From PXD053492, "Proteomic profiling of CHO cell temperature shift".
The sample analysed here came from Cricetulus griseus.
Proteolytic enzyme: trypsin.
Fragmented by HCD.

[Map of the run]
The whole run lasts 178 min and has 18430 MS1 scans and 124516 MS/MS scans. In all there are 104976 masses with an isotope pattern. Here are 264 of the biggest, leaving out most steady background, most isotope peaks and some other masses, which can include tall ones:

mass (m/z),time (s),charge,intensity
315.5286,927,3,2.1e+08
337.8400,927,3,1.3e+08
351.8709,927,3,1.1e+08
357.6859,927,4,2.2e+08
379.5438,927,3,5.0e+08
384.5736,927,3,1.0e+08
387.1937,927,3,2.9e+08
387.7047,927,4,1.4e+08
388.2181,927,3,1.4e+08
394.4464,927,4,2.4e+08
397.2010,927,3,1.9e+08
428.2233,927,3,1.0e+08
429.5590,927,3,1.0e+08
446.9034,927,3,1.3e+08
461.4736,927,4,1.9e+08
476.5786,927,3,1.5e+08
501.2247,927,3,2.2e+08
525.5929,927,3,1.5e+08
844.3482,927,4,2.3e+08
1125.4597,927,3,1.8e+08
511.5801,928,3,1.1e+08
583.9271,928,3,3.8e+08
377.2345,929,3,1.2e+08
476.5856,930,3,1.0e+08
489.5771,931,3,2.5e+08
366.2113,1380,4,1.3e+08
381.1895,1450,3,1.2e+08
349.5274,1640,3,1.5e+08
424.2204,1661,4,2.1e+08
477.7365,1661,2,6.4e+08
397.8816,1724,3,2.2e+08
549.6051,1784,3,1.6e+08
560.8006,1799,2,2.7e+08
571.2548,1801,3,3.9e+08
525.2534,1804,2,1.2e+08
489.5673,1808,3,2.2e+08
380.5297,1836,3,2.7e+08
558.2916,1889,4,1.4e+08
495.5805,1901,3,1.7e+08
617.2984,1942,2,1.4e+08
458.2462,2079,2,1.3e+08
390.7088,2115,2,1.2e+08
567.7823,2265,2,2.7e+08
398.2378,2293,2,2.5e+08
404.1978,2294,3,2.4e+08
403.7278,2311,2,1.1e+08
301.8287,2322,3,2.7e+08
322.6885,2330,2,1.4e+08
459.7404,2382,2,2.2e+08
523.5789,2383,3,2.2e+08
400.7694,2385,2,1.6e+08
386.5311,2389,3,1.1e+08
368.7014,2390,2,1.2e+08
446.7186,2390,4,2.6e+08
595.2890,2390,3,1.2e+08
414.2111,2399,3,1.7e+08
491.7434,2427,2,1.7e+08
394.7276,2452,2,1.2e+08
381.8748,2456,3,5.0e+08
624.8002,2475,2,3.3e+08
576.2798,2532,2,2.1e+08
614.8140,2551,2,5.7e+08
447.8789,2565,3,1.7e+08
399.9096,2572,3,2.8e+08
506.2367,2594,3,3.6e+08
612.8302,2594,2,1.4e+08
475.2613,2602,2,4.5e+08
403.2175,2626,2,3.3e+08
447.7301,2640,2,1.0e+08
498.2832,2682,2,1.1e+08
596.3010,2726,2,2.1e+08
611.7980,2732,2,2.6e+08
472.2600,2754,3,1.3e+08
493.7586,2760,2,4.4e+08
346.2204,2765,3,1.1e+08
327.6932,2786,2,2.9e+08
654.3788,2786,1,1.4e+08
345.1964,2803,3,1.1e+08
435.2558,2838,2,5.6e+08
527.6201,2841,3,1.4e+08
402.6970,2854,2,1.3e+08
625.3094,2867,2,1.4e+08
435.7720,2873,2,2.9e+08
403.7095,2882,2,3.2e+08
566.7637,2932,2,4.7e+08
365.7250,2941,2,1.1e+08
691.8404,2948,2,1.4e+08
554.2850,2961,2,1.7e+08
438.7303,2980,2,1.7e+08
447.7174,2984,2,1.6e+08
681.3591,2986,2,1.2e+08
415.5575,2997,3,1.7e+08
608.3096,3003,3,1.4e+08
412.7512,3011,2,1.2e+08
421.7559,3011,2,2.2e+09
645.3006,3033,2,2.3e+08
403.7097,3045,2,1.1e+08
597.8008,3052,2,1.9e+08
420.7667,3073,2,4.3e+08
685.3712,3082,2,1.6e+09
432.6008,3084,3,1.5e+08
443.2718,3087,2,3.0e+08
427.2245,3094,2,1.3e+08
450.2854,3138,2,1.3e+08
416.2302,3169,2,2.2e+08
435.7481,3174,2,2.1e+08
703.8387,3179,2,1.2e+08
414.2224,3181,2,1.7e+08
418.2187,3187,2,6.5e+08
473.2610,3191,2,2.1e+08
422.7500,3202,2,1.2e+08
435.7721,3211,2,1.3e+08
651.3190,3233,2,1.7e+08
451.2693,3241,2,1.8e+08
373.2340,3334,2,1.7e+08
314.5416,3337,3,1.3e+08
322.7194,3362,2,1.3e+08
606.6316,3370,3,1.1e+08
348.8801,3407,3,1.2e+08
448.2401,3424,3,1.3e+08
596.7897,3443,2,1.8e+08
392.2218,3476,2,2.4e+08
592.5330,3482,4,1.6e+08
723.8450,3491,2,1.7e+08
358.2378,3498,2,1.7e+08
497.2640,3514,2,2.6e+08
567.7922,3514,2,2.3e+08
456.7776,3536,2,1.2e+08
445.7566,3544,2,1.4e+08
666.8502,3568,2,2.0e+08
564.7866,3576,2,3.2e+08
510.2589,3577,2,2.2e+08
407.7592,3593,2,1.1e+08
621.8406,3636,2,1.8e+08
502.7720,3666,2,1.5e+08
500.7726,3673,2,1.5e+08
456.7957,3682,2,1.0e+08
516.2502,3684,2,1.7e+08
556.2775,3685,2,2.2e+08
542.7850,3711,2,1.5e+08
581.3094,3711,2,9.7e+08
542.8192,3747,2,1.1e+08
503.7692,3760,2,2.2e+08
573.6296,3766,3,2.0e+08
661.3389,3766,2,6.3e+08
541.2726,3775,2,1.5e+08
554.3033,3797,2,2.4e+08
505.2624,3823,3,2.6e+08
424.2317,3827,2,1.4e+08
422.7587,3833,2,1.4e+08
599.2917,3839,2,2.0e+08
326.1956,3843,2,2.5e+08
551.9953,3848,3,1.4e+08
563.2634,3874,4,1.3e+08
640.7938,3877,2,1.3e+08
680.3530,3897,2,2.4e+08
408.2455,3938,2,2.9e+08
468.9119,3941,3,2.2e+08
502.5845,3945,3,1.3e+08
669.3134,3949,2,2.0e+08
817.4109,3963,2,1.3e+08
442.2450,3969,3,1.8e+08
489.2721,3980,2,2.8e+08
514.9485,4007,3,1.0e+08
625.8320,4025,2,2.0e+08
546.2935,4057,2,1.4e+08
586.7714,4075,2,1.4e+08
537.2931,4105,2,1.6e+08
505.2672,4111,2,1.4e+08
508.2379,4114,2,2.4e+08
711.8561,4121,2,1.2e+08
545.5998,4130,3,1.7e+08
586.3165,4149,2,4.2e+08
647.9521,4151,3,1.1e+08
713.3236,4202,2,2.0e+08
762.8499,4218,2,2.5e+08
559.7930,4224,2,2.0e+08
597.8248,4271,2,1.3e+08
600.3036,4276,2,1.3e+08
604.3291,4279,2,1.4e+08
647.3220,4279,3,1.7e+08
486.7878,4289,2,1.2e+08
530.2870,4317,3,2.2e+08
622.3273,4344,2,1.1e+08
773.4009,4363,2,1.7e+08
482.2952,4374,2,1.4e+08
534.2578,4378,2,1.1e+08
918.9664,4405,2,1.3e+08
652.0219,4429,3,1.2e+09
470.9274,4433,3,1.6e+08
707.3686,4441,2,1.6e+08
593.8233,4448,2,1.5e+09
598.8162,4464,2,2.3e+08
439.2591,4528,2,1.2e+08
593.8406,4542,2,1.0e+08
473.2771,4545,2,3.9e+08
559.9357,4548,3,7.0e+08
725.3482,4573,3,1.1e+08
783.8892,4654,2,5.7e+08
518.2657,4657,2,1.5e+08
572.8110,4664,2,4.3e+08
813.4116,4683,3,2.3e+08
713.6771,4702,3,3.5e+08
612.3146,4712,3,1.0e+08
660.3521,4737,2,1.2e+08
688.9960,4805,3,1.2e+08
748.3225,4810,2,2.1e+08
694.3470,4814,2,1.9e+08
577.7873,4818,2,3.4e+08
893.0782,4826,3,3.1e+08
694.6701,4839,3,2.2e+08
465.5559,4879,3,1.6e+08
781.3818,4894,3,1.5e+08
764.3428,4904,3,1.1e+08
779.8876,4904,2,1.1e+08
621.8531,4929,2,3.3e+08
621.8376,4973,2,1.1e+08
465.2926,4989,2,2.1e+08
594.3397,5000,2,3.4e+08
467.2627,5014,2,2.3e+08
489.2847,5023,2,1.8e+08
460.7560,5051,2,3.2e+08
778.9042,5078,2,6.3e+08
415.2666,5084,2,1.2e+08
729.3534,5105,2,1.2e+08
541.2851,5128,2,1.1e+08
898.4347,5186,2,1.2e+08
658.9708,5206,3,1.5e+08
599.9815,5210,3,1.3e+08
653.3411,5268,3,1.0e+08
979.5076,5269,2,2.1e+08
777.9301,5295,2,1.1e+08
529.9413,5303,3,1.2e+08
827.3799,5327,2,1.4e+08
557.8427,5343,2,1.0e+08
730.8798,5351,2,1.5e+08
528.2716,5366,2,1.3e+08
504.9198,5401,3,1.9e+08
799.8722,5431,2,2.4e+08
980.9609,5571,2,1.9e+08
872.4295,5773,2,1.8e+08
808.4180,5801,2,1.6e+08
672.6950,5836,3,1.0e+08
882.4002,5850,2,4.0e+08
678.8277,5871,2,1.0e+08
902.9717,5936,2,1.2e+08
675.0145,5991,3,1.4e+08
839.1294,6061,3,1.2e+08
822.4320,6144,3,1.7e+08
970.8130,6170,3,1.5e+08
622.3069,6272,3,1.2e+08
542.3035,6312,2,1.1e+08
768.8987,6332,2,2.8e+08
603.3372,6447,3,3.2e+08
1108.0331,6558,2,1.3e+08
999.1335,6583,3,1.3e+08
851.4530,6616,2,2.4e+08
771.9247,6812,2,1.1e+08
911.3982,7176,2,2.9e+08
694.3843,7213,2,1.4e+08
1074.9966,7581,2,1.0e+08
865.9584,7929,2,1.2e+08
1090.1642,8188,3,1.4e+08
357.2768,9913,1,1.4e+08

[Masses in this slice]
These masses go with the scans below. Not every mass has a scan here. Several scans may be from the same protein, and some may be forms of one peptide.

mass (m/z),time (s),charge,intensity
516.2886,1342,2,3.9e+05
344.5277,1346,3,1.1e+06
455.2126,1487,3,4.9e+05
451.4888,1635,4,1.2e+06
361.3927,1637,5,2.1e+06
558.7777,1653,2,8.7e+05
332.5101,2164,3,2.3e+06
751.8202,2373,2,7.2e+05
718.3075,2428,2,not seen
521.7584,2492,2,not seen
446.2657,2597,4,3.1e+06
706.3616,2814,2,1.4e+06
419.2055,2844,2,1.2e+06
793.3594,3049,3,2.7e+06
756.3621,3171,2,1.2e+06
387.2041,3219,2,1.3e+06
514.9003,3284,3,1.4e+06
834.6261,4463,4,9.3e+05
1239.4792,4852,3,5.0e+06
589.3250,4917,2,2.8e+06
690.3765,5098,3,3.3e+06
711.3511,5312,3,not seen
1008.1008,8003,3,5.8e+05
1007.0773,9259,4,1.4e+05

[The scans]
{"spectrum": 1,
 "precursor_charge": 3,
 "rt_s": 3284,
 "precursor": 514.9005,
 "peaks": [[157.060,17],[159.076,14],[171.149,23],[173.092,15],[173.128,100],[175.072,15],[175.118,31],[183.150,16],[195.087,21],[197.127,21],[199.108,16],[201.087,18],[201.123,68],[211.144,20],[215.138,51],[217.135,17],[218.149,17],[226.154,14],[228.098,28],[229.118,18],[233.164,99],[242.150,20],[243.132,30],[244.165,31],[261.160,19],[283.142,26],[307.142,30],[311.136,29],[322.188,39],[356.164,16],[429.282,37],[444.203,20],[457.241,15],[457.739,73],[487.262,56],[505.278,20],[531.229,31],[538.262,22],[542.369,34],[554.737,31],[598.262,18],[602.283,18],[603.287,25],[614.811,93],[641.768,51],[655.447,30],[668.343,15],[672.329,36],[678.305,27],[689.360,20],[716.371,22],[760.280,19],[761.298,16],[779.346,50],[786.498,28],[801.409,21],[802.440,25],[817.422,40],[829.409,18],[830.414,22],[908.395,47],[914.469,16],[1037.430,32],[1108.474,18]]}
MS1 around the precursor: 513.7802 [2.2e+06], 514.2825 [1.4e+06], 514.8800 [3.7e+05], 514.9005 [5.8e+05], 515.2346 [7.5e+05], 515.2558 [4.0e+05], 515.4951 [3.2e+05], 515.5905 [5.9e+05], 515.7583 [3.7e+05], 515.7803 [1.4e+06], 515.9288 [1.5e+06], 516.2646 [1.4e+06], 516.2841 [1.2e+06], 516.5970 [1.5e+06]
Ion assignments: 307.14 = y2 +C[+57.0215]K, 444.20 = y3 +H, 531.23 = y4 +S, 678.31 = y5 +F, 779.35 = y6 +T, 908.40 = y7 +E, 1037.43 = y8 +E, 1108.47 = y9 +A, 554.74 = y9++, 598.26 = y10++ +S, 641.77 = y11++ +S, 261.16 = b2 +LF, 233.16 = a2
Match: LFSSAEETFSHC[+57.0215]K
Confidence: 0.99

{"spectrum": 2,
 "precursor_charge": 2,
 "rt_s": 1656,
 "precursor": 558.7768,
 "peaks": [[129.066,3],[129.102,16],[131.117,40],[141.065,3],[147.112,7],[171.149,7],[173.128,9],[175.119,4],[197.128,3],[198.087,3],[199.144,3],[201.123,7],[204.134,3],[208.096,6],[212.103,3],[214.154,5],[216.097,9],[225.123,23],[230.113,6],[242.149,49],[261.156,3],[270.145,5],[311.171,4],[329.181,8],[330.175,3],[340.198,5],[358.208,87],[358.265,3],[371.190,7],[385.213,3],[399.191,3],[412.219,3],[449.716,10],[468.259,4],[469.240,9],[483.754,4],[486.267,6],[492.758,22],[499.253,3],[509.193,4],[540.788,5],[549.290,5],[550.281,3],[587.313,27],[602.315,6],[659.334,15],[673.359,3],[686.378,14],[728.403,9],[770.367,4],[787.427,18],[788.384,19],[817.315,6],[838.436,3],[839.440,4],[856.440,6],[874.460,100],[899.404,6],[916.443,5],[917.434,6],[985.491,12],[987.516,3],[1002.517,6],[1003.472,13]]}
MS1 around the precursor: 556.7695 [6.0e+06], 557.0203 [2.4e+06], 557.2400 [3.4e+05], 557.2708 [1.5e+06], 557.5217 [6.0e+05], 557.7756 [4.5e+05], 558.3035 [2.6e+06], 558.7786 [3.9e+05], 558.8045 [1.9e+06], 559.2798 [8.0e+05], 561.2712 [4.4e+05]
Ion assignments: 147.11 = y1 +K, 602.32 = y6, 659.33 = y7 +G, 330.18 = y7++, 788.38 = y8 +E, 916.44 = y9 +Q, 1003.47 = y10 +S, 201.12 = b2 +IS, 329.18 = b3 +Q, 129.10 = y1-H2O, 770.37 = y8-H2O, 899.40 = y9-NH3, 449.72 = y9-H2O++, 311.17 = b3-H2O, 173.13 = a2
Match: ISQEGPGDSVK
Confidence: 0.99

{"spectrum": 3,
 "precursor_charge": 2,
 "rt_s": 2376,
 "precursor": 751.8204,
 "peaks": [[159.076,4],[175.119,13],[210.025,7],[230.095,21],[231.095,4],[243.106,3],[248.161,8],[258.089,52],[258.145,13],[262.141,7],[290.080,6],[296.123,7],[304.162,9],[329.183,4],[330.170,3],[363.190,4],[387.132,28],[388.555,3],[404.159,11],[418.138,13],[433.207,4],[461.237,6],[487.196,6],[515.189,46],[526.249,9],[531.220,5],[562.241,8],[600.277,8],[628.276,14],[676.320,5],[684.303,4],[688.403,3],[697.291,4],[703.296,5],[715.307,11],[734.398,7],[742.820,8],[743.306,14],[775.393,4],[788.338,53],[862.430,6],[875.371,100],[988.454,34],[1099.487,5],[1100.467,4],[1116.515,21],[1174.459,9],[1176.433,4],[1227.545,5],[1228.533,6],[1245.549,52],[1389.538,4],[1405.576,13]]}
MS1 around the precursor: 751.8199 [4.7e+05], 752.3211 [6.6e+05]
Ion assignments: 175.12 = y1 +R, 304.16 = y2 +E, 433.21 = y3 +E, 562.24 = y4 +E, 788.34 = y6 +PE, 875.37 = y7 +S, 988.45 = y8 +I, 1116.52 = y9 +Q, 1245.55 = y10 +E, 1405.58 = y11 +C[+57.0215], 703.30 = y11++, 258.09 = b2 +PC[+57.0215], 387.13 = b3 +E, 515.19 = b4 +Q, 628.28 = b5 +I, 715.31 = b6 +S, 1099.49 = y9-NH3, 1227.55 = y10-H2O, 1228.53 = y10-NH3, 697.29 = b6-H2O, 230.10 = a2, 487.20 = a4, 600.28 = a5, 742.82 = prec-H2O++, 743.31 = prec-NH3++, 290.08 = internal C[+57.0215]E, 329.18 = internal QIS, 418.14 = internal C[+57.0215]EQ, 531.22 = internal C[+57.0215]EQI
Match: PC[+57.0215]EQISPEEEER
Confidence: 0.99

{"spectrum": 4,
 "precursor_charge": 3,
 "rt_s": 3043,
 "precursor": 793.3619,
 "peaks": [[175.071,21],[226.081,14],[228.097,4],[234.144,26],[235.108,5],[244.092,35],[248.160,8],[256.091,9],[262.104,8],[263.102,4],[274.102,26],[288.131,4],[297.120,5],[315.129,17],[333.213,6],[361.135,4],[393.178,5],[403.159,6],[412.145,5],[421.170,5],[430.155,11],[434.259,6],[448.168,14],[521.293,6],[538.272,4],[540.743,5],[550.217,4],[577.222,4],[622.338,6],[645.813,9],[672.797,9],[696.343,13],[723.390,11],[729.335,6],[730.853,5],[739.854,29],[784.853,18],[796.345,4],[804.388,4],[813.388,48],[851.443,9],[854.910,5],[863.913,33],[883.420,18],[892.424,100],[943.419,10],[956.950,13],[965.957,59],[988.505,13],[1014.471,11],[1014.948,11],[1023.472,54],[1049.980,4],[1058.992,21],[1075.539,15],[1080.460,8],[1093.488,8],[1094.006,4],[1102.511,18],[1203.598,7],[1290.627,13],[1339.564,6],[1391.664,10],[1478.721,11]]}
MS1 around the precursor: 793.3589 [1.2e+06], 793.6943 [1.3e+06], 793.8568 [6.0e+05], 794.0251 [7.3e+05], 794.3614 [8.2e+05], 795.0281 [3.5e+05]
Ion assignments: 234.14 = y2 +SK, 333.21 = y3 +V, 434.26 = y4 +T, 521.29 = y5 +S, 622.34 = y6 +T, 723.39 = y7 +T, 851.44 = y8 +Q, 988.51 = y9 +H, 1075.54 = y10 +S, 538.27 = y10++, 1203.60 = y11 +Q, 1290.63 = y12 +S, 645.81 = y12++, 1391.66 = y13 +T, 696.34 = y13++, 1478.72 = y14 +S, 739.85 = y14++, 813.39 = y15++ +F, 863.91 = y16++ +T, 892.42 = y17++ +G, 965.96 = y18++ +F, 1023.47 = y19++ +D, 1058.99 = y20++ +A, 1102.51 = y21++ +S, 175.07 = b2 +SS, 262.10 = b3 +S, 448.17 = b5 +AD, 730.85 = y14-H2O++, 804.39 = y15-H2O++, 854.91 = y16-H2O++, 883.42 = y17-H2O++, 956.95 = y18-H2O++, 1014.47 = y19-H2O++, 1014.95 = y19-NH3++, 1049.98 = y20-H2O++, 1093.49 = y21-H2O++, 1094.01 = y21-NH3++, 244.09 = b3-H2O, 315.13 = b4-H2O, 430.16 = b5-H2O, 577.22 = b6-H2O, 235.11 = internal FS, 256.09 = internal SAD-H2O, 263.10 = internal DF, 274.10 = internal SAD, 361.14 = internal SSAD, 393.18 = internal GTFS, 421.17 = internal SADF
Match: SSSADFGTFSTSQSHQTTSTVSK
Confidence: 0.99

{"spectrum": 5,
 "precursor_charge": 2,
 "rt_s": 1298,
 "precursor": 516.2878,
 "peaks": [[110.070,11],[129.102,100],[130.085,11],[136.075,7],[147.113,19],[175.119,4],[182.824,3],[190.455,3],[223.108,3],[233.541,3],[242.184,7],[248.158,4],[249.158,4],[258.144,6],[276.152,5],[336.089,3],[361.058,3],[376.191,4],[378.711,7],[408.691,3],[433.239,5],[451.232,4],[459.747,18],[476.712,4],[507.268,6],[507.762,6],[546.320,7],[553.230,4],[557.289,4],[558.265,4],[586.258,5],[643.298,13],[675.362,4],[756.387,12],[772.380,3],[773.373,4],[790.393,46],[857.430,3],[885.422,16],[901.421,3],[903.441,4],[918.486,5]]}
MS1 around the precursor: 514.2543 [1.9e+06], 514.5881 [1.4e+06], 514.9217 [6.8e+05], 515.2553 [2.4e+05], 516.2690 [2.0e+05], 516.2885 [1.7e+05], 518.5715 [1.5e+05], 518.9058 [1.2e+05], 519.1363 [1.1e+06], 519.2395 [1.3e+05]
Ion assignments: 147.11 = y1 +K, 248.16 = y2 +T, 433.24 = y4 +AN, 546.32 = y5 +L, 675.36 = y6 +E, 790.39 = y7 +D, 918.49 = y8 +K, 459.75 = y8++, 242.18 = b2 +LK, 129.10 = y1-H2O, 130.09 = y1-NH3, 772.38 = y7-H2O, 773.37 = y7-NH3, 451.23 = y8-NH3++
Match: LKDELANTK
Confidence: 0.99

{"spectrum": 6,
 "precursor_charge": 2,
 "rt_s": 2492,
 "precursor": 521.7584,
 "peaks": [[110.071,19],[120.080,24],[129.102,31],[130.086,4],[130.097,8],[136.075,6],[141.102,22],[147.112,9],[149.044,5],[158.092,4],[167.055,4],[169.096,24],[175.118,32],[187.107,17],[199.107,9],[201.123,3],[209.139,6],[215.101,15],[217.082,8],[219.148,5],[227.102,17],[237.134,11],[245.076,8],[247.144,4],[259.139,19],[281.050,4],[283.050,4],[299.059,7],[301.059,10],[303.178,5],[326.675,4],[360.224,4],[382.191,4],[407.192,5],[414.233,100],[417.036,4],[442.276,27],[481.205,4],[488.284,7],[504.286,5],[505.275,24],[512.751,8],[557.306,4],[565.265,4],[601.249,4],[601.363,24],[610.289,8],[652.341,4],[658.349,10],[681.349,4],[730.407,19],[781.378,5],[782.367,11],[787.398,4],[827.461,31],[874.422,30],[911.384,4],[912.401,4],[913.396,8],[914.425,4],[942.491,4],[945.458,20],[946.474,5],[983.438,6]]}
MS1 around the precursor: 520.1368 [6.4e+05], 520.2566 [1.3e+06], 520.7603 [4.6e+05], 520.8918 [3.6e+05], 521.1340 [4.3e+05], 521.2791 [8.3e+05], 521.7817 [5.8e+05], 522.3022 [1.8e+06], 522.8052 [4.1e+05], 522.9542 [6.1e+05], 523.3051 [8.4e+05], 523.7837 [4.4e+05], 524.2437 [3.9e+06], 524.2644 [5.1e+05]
Ion assignments: 175.12 = y1 +R, 442.28 = y4 +PLG, 557.31 = y5 +D, 658.35 = y6 +T, 787.40 = y7 +E, 874.42 = y8 +S, 945.46 = y9 +A, 169.10 = b2 +PA, 601.25 = b6, 158.09 = y1-NH3, 141.10 = a2, 512.75 = prec-H2O++
Match: PASETDPLGR
Confidence: 0.99

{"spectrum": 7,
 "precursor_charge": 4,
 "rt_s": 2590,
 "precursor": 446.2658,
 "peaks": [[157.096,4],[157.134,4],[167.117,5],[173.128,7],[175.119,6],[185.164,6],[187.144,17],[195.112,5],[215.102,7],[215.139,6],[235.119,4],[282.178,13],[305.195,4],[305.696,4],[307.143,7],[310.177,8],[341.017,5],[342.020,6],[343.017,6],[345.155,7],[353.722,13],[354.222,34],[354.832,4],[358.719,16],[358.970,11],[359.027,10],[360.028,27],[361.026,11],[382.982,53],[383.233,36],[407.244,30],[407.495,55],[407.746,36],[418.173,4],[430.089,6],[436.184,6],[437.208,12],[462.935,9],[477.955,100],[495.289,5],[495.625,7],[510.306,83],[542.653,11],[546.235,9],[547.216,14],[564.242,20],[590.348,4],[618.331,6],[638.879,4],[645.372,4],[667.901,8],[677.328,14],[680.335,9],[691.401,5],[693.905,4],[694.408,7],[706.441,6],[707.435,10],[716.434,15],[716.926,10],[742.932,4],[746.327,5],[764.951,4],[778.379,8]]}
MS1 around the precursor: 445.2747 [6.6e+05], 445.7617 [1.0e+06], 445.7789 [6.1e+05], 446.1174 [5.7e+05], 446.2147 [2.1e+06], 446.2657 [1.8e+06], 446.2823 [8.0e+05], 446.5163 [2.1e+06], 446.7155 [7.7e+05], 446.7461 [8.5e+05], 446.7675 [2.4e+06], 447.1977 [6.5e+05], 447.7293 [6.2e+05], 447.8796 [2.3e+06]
Ion assignments: none
Match: unassigned

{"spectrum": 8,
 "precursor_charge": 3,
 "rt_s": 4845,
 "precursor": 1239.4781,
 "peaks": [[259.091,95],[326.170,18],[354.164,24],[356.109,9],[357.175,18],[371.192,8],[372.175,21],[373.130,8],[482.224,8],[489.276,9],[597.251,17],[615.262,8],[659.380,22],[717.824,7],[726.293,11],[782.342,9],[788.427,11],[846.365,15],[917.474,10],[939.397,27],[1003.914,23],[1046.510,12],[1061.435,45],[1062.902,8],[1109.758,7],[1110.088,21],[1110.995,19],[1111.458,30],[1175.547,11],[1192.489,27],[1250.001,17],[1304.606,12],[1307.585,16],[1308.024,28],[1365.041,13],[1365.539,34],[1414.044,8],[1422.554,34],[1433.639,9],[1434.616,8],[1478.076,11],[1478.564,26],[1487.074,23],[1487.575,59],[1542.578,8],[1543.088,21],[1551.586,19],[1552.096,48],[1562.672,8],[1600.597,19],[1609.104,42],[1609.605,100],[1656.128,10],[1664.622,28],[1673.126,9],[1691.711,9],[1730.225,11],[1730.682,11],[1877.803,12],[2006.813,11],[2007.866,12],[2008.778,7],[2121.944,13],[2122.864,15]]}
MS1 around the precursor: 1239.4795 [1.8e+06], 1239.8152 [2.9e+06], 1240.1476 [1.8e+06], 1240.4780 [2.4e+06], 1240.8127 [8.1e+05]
Ion assignments: 489.28 = y4, 659.38 = y6 +GL, 788.43 = y7 +E, 917.47 = y8 +E, 1046.51 = y9 +E, 1175.55 = y10 +E, 1304.61 = y11 +E, 1433.64 = y12 +E, 1562.67 = y13 +E, 1691.71 = y14 +E, 846.37 = y14++, 1877.80 = y16 +GE, 939.40 = y16++, 2006.81 = y17 +E, 1003.91 = y17++, 1061.44 = y18++ +D, 1192.49 = y20++ +YV, 1250.00 = y21++ +D, 1365.04 = y23++ +DD, 1422.55 = y24++ +D, 1487.07 = y25++ +E, 1551.59 = y26++ +E, 1609.10 = y27++ +D, 1673.13 = y28++ +Q, 259.09 = b2 +EE, 372.18 = b3 +I, 615.26 = b5 +QD, 1414.04 = y24-NH3++, 1478.08 = y25-H2O++, 1478.56 = y25-NH3++, 1542.58 = y26-H2O++, 1543.09 = y26-NH3++, 1600.60 = y27-NH3++, 1664.62 = y28-NH3++, 354.16 = b3-H2O, 482.22 = b4-H2O, 597.25 = b5-H2O, 726.29 = b6-H2O, 357.18 = internal IQD, 371.19 = internal EIQ, 1365.54 = y23++ iso1, 1487.58 = y25++ iso1, 1552.10 = y26++ iso1, 1609.61 = y27++ iso1
Match: EEIQDEEDDDDYVDEGEEEEEEEEEGLRGEK
Confidence: 0.99

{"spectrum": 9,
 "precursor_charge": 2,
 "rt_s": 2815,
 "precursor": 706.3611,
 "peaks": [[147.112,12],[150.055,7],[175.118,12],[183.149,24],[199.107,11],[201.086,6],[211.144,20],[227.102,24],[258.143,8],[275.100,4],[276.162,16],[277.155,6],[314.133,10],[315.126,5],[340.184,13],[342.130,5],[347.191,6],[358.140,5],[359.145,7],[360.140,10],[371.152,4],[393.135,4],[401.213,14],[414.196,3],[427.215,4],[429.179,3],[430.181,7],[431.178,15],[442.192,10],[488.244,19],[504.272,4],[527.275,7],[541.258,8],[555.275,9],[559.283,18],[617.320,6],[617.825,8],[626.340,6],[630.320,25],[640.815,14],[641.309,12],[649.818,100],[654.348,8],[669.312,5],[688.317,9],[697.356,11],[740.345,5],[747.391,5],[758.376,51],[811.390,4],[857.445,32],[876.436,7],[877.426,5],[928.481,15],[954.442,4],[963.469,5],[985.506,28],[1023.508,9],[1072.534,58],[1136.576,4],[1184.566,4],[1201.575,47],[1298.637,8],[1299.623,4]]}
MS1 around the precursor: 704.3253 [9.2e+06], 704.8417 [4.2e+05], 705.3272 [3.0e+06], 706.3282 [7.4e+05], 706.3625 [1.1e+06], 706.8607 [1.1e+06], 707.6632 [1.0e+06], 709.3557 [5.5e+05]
Ion assignments: 175.12 = y1 +R, 401.21 = y3 +PE, 488.24 = y4 +S, 559.28 = y5 +A, 630.32 = y6 +A, 758.38 = y7 +Q, 857.45 = y8 +V, 928.48 = y9 +A, 985.51 = y10 +G, 1072.53 = y11 +S, 1201.58 = y12 +E, 1298.64 = y13 +P, 649.82 = y13++, 211.14 = b2 +LP, 340.18 = b3 +E, 427.22 = b4 +S, 555.28 = b6 +GA, 654.35 = b7 +V, 640.82 = y13-H2O++, 641.31 = y13-NH3++, 183.15 = a2, 697.36 = prec-H2O++, 199.11 = internal PE-CO, 227.10 = internal PE, 314.13 = internal PES, 371.15 = internal PESG, 442.19 = internal PESGA, 541.26 = internal PESGAV
Match: LPESGAVQAASPER
Confidence: 0.99

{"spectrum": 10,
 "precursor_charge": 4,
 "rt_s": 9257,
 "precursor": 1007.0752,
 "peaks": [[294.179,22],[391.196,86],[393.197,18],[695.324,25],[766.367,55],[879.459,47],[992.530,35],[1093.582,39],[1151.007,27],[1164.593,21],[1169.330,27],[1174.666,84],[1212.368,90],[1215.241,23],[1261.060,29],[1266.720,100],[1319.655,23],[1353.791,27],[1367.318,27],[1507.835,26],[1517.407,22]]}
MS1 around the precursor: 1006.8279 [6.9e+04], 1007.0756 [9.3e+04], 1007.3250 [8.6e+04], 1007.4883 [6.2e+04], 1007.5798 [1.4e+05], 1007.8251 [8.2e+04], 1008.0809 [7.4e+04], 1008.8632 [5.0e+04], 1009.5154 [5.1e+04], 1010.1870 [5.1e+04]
Ion assignments: 294.18 = y2 +FK, 695.32 = y6, 766.37 = y7 +A, 879.46 = y8 +L, 992.53 = y9 +L, 1093.58 = y10 +T, 391.20 = b3 +NLY
Match: NLYIAGFSLLLSFLLRRLVTLISQQATLLASNEAFK via the M+1 peak
Confidence: 0.45
Alternatives: NLYIAGFSLLLSFLLRRLVTLISQ[+0.9840]QATLLASNEAFK (0.05)

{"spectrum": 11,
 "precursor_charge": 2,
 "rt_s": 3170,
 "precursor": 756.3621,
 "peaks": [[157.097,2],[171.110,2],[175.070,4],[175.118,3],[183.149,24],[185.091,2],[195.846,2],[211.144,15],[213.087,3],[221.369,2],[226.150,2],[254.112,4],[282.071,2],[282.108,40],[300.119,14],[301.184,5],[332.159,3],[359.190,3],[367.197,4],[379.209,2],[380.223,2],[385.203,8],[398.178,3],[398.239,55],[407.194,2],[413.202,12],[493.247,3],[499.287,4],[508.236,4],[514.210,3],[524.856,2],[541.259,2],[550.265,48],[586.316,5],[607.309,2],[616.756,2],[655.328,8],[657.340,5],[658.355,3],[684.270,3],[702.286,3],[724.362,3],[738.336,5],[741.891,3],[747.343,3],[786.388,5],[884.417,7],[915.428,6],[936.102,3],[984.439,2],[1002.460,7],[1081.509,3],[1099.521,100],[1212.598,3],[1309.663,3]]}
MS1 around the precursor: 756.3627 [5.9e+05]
Ion assignments: 301.18 = y3 +PGK, 398.24 = y4 +P, 499.29 = y5 +T, 586.32 = y6 +S, 657.34 = y7 +A, 786.39 = y8 +E, 915.43 = y9 +E, 1002.46 = y10 +S, 1099.52 = y11 +P, 550.27 = y11++, 1212.60 = y12 +L, 1309.66 = y13 +P, 655.33 = y13++, 300.12 = b3 +DSP, 413.20 = b4 +L, 984.44 = y10-H2O, 1081.51 = y11-H2O, 541.26 = y11-H2O++, 282.11 = b3-H2O, 175.07 = a2, 385.20 = a4, 747.34 = prec-H2O++, 157.10 = internal SP-CO, 183.15 = internal PL-CO, 185.09 = internal SP, 211.14 = internal PL, 514.21 = internal PSEEA
Match: DSPLPSEEASTPPGK
Confidence: 0.99

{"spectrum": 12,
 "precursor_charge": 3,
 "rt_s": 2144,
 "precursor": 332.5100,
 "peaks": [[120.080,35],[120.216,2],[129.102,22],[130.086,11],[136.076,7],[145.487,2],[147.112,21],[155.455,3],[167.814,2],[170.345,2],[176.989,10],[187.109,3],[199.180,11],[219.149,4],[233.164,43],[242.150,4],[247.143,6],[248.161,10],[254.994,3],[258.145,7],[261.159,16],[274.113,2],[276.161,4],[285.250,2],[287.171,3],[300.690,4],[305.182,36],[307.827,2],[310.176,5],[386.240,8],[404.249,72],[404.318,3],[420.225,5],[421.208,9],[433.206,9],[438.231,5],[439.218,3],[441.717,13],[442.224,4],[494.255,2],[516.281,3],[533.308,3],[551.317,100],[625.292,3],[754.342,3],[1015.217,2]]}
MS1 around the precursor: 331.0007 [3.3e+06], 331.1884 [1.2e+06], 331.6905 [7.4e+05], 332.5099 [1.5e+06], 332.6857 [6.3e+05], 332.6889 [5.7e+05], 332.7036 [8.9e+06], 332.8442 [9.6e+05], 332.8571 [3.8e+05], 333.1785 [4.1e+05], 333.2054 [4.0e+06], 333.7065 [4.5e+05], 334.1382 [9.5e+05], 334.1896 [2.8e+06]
Ion assignments: 147.11 = y1 +K, 276.16 = y2 +E, 439.22 = y3 +Y, 625.29 = y4 +W, 754.34 = y5 +E, 441.72 = y6++ +K, 129.10 = y1-H2O, 130.09 = y1-NH3, 258.15 = y2-H2O, 421.21 = y3-H2O, 433.21 = y6-NH3++, 136.08 = immonium Y
Match: IKEWYEK
Confidence: 0.99

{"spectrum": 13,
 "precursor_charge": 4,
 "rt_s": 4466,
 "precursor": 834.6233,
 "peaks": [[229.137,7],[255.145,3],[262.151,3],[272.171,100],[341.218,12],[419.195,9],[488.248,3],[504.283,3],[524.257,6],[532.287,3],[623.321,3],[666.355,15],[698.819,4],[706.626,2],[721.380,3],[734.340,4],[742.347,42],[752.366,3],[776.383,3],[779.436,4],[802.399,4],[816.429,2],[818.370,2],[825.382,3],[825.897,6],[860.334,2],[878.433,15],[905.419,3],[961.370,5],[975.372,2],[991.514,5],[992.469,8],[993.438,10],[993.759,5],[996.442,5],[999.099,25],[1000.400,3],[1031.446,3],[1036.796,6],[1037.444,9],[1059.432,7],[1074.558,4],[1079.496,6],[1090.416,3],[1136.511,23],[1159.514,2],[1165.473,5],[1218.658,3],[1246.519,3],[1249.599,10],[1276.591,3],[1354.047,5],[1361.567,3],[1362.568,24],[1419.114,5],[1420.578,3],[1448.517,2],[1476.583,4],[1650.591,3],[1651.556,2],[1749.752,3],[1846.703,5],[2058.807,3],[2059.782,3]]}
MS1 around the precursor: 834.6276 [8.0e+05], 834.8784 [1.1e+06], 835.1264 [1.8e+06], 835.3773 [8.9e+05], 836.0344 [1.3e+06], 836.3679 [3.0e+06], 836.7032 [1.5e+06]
Ion assignments: 272.17 = y2 +PR, 524.26 = y4 +HD, 623.32 = y5 +V, 752.37 = y6 +E, 996.44 = y8 +DE, 1159.51 = y9 +Y, 1246.52 = y10 +S, 1361.57 = y11 +D, 1476.58 = y12 +D, 860.33 = y14++ +NE, 961.37 = y16++ +SD, 1059.43 = y18++ +PV, 706.63 = y18+++, 1165.47 = y20++ +PD, 999.10 = y26+++, 1036.80 = y27+++ +I, 1079.50 = y28+++ +Q, 341.22 = b3 +VQI, 1218.66 = b11, 255.15 = y2-NH3, 666.36 = internal PISRPD
Match: VQIPISRPDPDPVSDNEDDSYDEEVHDPR
Confidence: 0.99

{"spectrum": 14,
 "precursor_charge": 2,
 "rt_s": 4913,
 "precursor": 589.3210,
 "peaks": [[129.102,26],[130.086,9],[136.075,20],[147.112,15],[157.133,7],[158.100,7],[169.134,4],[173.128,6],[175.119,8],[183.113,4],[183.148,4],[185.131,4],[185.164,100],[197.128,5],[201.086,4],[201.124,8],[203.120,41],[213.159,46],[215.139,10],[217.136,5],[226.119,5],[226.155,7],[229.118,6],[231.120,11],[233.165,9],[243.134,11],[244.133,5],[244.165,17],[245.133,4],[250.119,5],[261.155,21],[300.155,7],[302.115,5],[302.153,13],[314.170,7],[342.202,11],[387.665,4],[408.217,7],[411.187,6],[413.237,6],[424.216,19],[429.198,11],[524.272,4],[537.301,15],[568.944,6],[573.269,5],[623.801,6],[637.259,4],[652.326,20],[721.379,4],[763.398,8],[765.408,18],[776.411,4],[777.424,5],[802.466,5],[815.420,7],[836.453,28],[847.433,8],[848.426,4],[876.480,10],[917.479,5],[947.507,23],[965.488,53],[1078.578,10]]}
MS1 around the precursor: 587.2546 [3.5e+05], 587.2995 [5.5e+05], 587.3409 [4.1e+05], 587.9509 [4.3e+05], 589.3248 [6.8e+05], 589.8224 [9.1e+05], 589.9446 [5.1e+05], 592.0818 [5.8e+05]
Ion assignments: 147.11 = y1 +K, 261.16 = y2 +N, 424.22 = y3 +Y, 537.30 = y4 +L, 652.33 = y5 +D, 765.41 = y6 +L, 836.45 = y7 +A, 965.49 = y8 +E, 1078.58 = y9 +L, 213.16 = b2 +VL, 342.20 = b3 +E, 413.24 = b4 +A, 129.10 = y1-H2O, 130.09 = y1-NH3, 185.16 = a2, 201.09 = internal EA, 201.12 = internal LD-CO, 215.14 = internal LE-CO, 229.12 = internal LD, 243.13 = internal LE, 300.16 = internal ALD, 314.17 = internal LEA, 429.20 = internal EALD, 136.08 = immonium Y
Match: VLEALDLYNK
Confidence: 0.99

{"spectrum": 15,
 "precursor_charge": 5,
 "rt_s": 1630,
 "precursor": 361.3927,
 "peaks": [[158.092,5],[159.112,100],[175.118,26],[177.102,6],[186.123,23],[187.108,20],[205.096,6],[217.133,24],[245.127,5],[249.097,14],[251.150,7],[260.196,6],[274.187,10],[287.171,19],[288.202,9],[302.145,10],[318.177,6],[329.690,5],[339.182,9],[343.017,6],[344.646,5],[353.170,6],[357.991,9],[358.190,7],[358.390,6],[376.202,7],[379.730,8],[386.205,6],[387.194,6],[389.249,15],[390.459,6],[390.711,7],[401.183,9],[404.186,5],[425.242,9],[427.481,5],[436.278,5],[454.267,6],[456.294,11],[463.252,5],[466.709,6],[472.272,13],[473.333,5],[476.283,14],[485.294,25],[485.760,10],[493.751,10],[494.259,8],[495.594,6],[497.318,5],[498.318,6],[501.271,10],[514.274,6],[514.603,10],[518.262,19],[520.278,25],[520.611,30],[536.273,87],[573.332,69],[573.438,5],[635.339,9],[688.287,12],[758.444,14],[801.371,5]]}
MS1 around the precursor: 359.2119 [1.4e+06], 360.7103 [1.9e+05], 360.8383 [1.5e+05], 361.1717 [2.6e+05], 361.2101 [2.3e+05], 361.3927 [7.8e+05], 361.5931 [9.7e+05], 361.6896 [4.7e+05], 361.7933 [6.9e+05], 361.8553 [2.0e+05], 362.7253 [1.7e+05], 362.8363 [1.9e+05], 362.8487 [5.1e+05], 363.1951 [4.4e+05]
Ion assignments: 175.12 = y1 +R, 288.20 = y2 +I, 389.25 = y3 +T, 476.28 = y4 +S, 573.33 = y5 +P, 287.17 = y5++, 758.44 = y7 +GK, 379.73 = y7++, 436.28 = y8++ +I, 425.24 = y11+++ +HQH, 463.25 = y12+++ +N, 501.27 = y14+++ +GG, 520.28 = y15+++ +G, 245.13 = b2 +PF, 302.15 = b3 +G, 466.71 = b9++, 158.09 = y1-NH3, 186.12 = y3-H2O++, 217.13 = a2, 357.99 = prec-NH3^5, 358.19 = prec-NH3^5 iso1, 358.39 = prec-NH3^5 iso2, 520.61 = y15+++ iso1
Match: PFGGGNHQHIGKPSTIR
Confidence: 0.99

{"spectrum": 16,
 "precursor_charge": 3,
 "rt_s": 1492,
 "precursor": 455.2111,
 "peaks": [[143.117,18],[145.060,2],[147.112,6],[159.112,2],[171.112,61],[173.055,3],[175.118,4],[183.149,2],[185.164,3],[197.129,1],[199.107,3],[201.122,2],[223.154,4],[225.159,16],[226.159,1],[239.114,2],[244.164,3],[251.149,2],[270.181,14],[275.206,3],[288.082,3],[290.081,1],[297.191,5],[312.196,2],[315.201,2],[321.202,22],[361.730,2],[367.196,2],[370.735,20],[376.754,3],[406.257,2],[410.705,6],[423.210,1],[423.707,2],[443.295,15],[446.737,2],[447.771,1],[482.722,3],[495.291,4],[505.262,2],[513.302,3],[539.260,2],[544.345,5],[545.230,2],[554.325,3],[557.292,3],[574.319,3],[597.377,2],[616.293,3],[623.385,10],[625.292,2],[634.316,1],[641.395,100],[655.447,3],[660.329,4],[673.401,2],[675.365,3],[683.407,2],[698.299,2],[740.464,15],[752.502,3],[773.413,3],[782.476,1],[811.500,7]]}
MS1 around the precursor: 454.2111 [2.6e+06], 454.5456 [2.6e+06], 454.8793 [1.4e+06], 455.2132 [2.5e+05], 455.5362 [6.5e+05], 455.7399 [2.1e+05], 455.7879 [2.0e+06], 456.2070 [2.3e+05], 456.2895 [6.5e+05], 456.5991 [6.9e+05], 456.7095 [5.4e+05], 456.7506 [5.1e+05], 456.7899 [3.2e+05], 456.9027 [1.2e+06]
Ion assignments: 147.11 = y1 +K, 244.16 = y2 +P, 574.32 = y5 +SDK, 675.37 = y6 +T, 482.72 = y8++ +C[+57.0215]E, 539.26 = y9++ +I, 625.29 = y11++ +GD, 557.29 = y5-NH3
Match: NGDIC[+57.0215]ETSDKPK
Confidence: 0.90
Probable second peptide in the scan: VAVPTPAKK/2 at m/z 455.79, with 171.11 = b2, 270.18 = b3, 275.21 = y2, 443.30 = y4, 544.35 = y5, 641.40 = y6, 740.46 = y7, 811.50 = y8

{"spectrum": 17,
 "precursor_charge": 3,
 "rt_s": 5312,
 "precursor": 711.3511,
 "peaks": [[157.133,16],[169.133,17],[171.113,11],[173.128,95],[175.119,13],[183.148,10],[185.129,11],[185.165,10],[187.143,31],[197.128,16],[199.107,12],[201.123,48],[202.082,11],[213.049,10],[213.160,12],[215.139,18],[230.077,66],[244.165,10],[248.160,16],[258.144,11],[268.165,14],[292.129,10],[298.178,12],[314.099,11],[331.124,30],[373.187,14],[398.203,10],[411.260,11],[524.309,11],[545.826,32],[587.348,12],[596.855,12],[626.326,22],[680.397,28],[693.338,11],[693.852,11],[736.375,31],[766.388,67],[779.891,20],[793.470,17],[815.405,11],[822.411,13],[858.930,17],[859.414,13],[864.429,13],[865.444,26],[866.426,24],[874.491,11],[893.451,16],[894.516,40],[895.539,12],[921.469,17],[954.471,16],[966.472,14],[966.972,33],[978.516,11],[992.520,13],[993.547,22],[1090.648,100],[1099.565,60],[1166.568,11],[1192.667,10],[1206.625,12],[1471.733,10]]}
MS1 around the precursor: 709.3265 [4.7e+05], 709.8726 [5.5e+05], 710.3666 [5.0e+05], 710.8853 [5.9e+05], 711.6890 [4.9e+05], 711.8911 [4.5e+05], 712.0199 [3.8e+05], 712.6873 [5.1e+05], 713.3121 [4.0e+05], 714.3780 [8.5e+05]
Ion assignments: 175.12 = y1 +R, 766.39 = y6, 1099.57 = y9 +PHV, 1471.73 = y12 +PFQ, 736.38 = y12++, 779.89 = y13++ +S, 815.41 = y14++ +A, 858.93 = y15++ +S, 966.47 = y18++ +GSA, 201.12 = b2 +SL, 258.14 = b3 +G, 398.20 = b5-H2O, 173.13 = a2, 373.19 = internal PFQ
Match: SLGSASASPFQPHVPYSPFR
Confidence: 0.99

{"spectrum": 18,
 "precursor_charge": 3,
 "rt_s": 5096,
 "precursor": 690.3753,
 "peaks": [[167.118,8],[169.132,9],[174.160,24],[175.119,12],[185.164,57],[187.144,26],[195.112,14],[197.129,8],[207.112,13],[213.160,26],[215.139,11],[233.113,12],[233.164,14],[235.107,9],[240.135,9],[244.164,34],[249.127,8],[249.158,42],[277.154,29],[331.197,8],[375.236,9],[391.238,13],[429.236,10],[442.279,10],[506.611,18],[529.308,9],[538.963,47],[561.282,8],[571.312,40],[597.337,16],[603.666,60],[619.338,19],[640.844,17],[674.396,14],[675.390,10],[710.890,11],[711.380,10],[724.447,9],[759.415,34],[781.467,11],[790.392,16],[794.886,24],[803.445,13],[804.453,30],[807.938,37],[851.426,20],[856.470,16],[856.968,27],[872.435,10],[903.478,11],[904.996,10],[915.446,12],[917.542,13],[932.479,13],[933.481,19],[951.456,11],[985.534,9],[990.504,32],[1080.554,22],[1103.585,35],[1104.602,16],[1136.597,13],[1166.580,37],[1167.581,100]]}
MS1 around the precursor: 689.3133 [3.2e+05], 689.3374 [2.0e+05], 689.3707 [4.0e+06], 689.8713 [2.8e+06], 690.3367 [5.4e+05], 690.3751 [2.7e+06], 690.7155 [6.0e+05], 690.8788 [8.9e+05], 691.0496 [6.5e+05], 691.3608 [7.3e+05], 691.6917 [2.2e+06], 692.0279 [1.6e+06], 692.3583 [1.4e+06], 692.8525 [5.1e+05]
Ion assignments: 175.12 = y1 +R, 442.28 = y4 +PGL, 724.45 = y7 +PGK, 781.47 = y8 +G, 391.24 = y8++, 710.89 = y15++, 759.42 = y16++ +P, 807.94 = y17++ +P, 856.47 = y18++ +P, 571.31 = y18+++, 905.00 = y19++ +P, 603.67 = y19+++, 233.16 = a2, 856.97 = y18++ iso1
Match: FLPPPPPMPGSGLGPGKPGLR
Confidence: 0.90

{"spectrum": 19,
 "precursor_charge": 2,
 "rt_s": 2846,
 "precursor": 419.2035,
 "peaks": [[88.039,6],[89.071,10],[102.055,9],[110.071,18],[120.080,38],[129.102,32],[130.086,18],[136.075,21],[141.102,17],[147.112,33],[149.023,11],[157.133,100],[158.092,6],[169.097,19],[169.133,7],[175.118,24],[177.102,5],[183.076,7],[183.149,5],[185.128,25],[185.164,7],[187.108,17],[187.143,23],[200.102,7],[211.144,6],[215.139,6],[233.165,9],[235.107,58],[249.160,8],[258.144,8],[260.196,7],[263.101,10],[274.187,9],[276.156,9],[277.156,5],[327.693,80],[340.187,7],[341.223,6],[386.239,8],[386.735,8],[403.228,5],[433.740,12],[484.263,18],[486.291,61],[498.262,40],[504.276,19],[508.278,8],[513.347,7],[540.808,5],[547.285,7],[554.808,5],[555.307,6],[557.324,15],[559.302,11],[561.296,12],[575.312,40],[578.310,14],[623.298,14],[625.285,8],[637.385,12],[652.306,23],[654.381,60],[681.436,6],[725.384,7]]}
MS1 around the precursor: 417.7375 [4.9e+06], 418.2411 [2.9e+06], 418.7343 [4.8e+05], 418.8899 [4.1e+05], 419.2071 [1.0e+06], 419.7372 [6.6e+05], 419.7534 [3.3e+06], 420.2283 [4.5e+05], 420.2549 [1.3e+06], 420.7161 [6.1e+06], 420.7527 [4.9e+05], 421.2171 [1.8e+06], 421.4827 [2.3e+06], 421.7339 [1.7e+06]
Ion assignments: 175.12 = y1 +R, 274.19 = y2 +V, 403.23 = y3 +E, 504.28 = y4 +T, 575.31 = y5 +A, 263.10 = b2 +DF, 158.09 = y1-NH3, 88.04 = a1, 235.11 = a2, 102.06 = immonium E, 120.08 = immonium F
Match: DFATEVR
Confidence: 0.85

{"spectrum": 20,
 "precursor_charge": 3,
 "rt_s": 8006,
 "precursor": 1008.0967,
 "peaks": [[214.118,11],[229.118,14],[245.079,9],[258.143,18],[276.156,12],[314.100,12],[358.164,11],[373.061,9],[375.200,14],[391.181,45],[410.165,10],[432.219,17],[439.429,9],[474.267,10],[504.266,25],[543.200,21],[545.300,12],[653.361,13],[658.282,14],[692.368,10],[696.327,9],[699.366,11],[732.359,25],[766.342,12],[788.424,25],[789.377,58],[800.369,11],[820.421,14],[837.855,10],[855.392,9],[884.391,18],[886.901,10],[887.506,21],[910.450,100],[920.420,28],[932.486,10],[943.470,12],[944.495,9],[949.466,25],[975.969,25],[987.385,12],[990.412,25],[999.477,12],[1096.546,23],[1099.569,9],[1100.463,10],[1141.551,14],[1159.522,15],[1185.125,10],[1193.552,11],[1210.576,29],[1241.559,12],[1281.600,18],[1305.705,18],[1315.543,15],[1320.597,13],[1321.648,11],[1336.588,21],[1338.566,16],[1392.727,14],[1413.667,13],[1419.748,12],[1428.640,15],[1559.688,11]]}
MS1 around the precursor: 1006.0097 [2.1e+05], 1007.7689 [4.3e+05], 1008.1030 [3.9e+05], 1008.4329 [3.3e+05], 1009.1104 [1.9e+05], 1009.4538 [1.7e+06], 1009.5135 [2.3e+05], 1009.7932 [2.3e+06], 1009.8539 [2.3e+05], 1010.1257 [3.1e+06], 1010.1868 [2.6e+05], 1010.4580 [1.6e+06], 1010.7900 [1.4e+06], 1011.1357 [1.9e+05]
Ion assignments: 276.16 = y2 +EK, 391.18 = y3 +D, 504.27 = y4 +I, 732.36 = y6 +PM, 789.38 = y7 +G, 920.42 = y8 +M, 1336.59 = y11 +C[+57.0215]QQ, 987.39 = b9, 1100.46 = b10 +L, 258.14 = y2-H2O, 358.16 = y6-NH3++, 1159.52 = y10-NH3, 314.10 = b3-H2O, 543.20 = internal PDSQD
Match: DSEPDSQDLLDLEDIC[+57.0215]QQMGPMIDEK via the M+1 peak
Confidence: 0.80

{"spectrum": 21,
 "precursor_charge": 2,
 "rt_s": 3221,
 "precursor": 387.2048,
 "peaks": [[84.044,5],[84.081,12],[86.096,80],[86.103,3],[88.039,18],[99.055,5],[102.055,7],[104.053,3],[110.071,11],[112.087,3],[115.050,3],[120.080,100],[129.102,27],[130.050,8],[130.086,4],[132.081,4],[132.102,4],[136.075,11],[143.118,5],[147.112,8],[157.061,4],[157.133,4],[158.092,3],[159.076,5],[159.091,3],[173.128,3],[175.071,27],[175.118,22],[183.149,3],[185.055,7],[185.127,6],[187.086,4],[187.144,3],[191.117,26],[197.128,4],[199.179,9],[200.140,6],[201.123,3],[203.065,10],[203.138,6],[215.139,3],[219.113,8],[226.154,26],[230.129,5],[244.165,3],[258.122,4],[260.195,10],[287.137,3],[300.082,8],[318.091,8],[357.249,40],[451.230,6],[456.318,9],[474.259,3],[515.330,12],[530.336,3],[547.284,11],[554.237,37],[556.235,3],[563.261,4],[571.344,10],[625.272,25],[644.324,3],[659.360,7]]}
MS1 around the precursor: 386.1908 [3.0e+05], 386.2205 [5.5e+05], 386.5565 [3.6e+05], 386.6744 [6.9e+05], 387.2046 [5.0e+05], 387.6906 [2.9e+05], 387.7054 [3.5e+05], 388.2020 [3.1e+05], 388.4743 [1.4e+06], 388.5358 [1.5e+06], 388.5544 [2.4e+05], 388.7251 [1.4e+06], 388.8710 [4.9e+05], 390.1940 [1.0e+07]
Ion assignments: 132.10 = y1 +L, 260.20 = y2 +K, 357.25 = y3 +P, 456.32 = y4 +V, 571.34 = y5 +D, 203.07 = b2 +DS, 318.09 = b3 +D, 185.06 = b2-H2O, 300.08 = b3-H2O, 625.27 = b6-NH3, 88.04 = a1, 175.07 = a2, 84.08 = immonium K-NH3, 86.10 = immonium L/I
Match: DSDVPKL
Confidence: 0.99

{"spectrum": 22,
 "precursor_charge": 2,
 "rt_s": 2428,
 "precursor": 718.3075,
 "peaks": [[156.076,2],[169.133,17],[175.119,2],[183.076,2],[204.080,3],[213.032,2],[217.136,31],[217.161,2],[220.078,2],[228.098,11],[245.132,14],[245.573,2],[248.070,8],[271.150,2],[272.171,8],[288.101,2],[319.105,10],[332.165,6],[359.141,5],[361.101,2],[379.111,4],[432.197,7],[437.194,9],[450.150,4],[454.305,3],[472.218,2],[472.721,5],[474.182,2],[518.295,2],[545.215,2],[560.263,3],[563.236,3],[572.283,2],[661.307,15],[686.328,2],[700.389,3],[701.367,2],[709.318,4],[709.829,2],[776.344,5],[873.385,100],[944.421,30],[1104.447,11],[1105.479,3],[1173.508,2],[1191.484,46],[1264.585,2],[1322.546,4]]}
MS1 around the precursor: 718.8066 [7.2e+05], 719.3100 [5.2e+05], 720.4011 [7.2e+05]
Ion assignments: 175.12 = y1 +R, 272.17 = y2 +P, 432.20 = y3 +C[+57.0215], 560.26 = y4 +Q, 661.31 = y5 +T, 776.34 = y6 +D, 873.39 = y7 +P, 437.19 = y7++, 944.42 = y8 +A, 472.72 = y8++, 1104.45 = y9 +C[+57.0215], 1191.48 = y10 +S, 1322.55 = y11 +M, 245.13 = b2 +IM, 332.17 = b3 +S, 563.24 = b5 +C[+57.0215]A, 474.18 = b4-H2O, 545.22 = b5-H2O, 217.14 = a2, 709.32 = prec-H2O++, 248.07 = internal SC[+57.0215], 319.11 = internal SC[+57.0215]A, 361.10 = internal MSC[+57.0215]-H2O, 379.11 = internal MSC[+57.0215], 450.15 = internal MSC[+57.0215]A
Match: IMSC[+57.0215]APDTQC[+57.0215]PR
Confidence: 0.99

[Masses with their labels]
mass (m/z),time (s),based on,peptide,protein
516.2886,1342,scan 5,LKDELANTK,Bcap31
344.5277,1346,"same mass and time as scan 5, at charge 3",LKDELANTK,Bcap31
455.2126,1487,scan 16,NGDIC[+57.0215]ETSDKPK,Survival motor neuron protein (A0A8C2MJF9)
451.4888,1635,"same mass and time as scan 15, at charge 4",PFGGGNHQHIGKPSTIR,Rpl8
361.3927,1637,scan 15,PFGGGNHQHIGKPSTIR,Rpl8
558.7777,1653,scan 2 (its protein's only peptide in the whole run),ISQEGPGDSVK,Kinesin light chain (A0A061IMU2) (rests on one peptide)
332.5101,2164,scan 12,IKEWYEK,"KRT10 of Homo sapiens (or a close relative), a contaminant"
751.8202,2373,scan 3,PC[+57.0215]EQISPEEEER,Fosl1
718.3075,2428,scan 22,IMSC[+57.0215]APDTQC[+57.0215]PR,Ube2o
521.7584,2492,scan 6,PASETDPLGR,E3 ubiquitin-protein ligase RNF114 (A0A061HYS2)
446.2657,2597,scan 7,unassigned,-
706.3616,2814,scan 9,LPESGAVQAASPER,Threonylcarbamoyl-AMP synthase (A0A8C2M5K8)
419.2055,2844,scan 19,DFATEVR,Stam2
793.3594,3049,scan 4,SSSADFGTFSTSQSHQTTSTVSK,Agfg1
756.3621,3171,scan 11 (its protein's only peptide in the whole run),DSPLPSEEASTPPGK,Tmem115 (rests on one peptide)
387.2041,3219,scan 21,DSDVPKL,Protein HTATIP2 (A0A061IB05)
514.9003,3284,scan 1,LFSSAEETFSHC[+57.0215]K,Protein HTATIP2 (A0A061IB05)
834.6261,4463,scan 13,VQIPISRPDPDPVSDNEDDSYDEEVHDPR,Tjp1
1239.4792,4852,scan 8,EEIQDEEDDDDYVDEGEEEEEEEEEGLRGEK,Anp32e
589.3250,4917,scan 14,VLEALDLYNK,Stam2
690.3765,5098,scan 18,FLPPPPPMPGSGLGPGKPGLR,Survival motor neuron protein (A0A8C2MJF9)
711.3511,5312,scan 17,SLGSASASPFQPHVPYSPFR,Lsm14b
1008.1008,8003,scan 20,DSEPDSQDLLDLEDIC[+57.0215]QQMGPMIDEK via the M+1 peak (uncertain),"Stam2, if the peptide is right"
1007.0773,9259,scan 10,NLYIAGFSLLLSFLLRRLVTLISQQATLLASNEAFK via the M+1 peak (only a guess),"Bcap31, if the peptide is right"

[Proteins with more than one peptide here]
- Scans 1 and 21: 2 peptides of Protein HTATIP2 (H671_3g10108, A0A061IB05). These scans cover residues 269-288 of its 476 residues.
- Scans 14 and 19: 2 peptides of Signal transducing adapter molecule 2 isoform X1 (Stam2, A0A9J7JU78). These scans cover residues 88-94 and 354-363 of its 523 residues. Scan 20 may belong here too.
- Scans 16 and 18: 2 peptides of Survival motor neuron protein (LOC100756440, A0A8C2MJF9). These scans cover residues 53-64 and 188-208 of its 287 residues.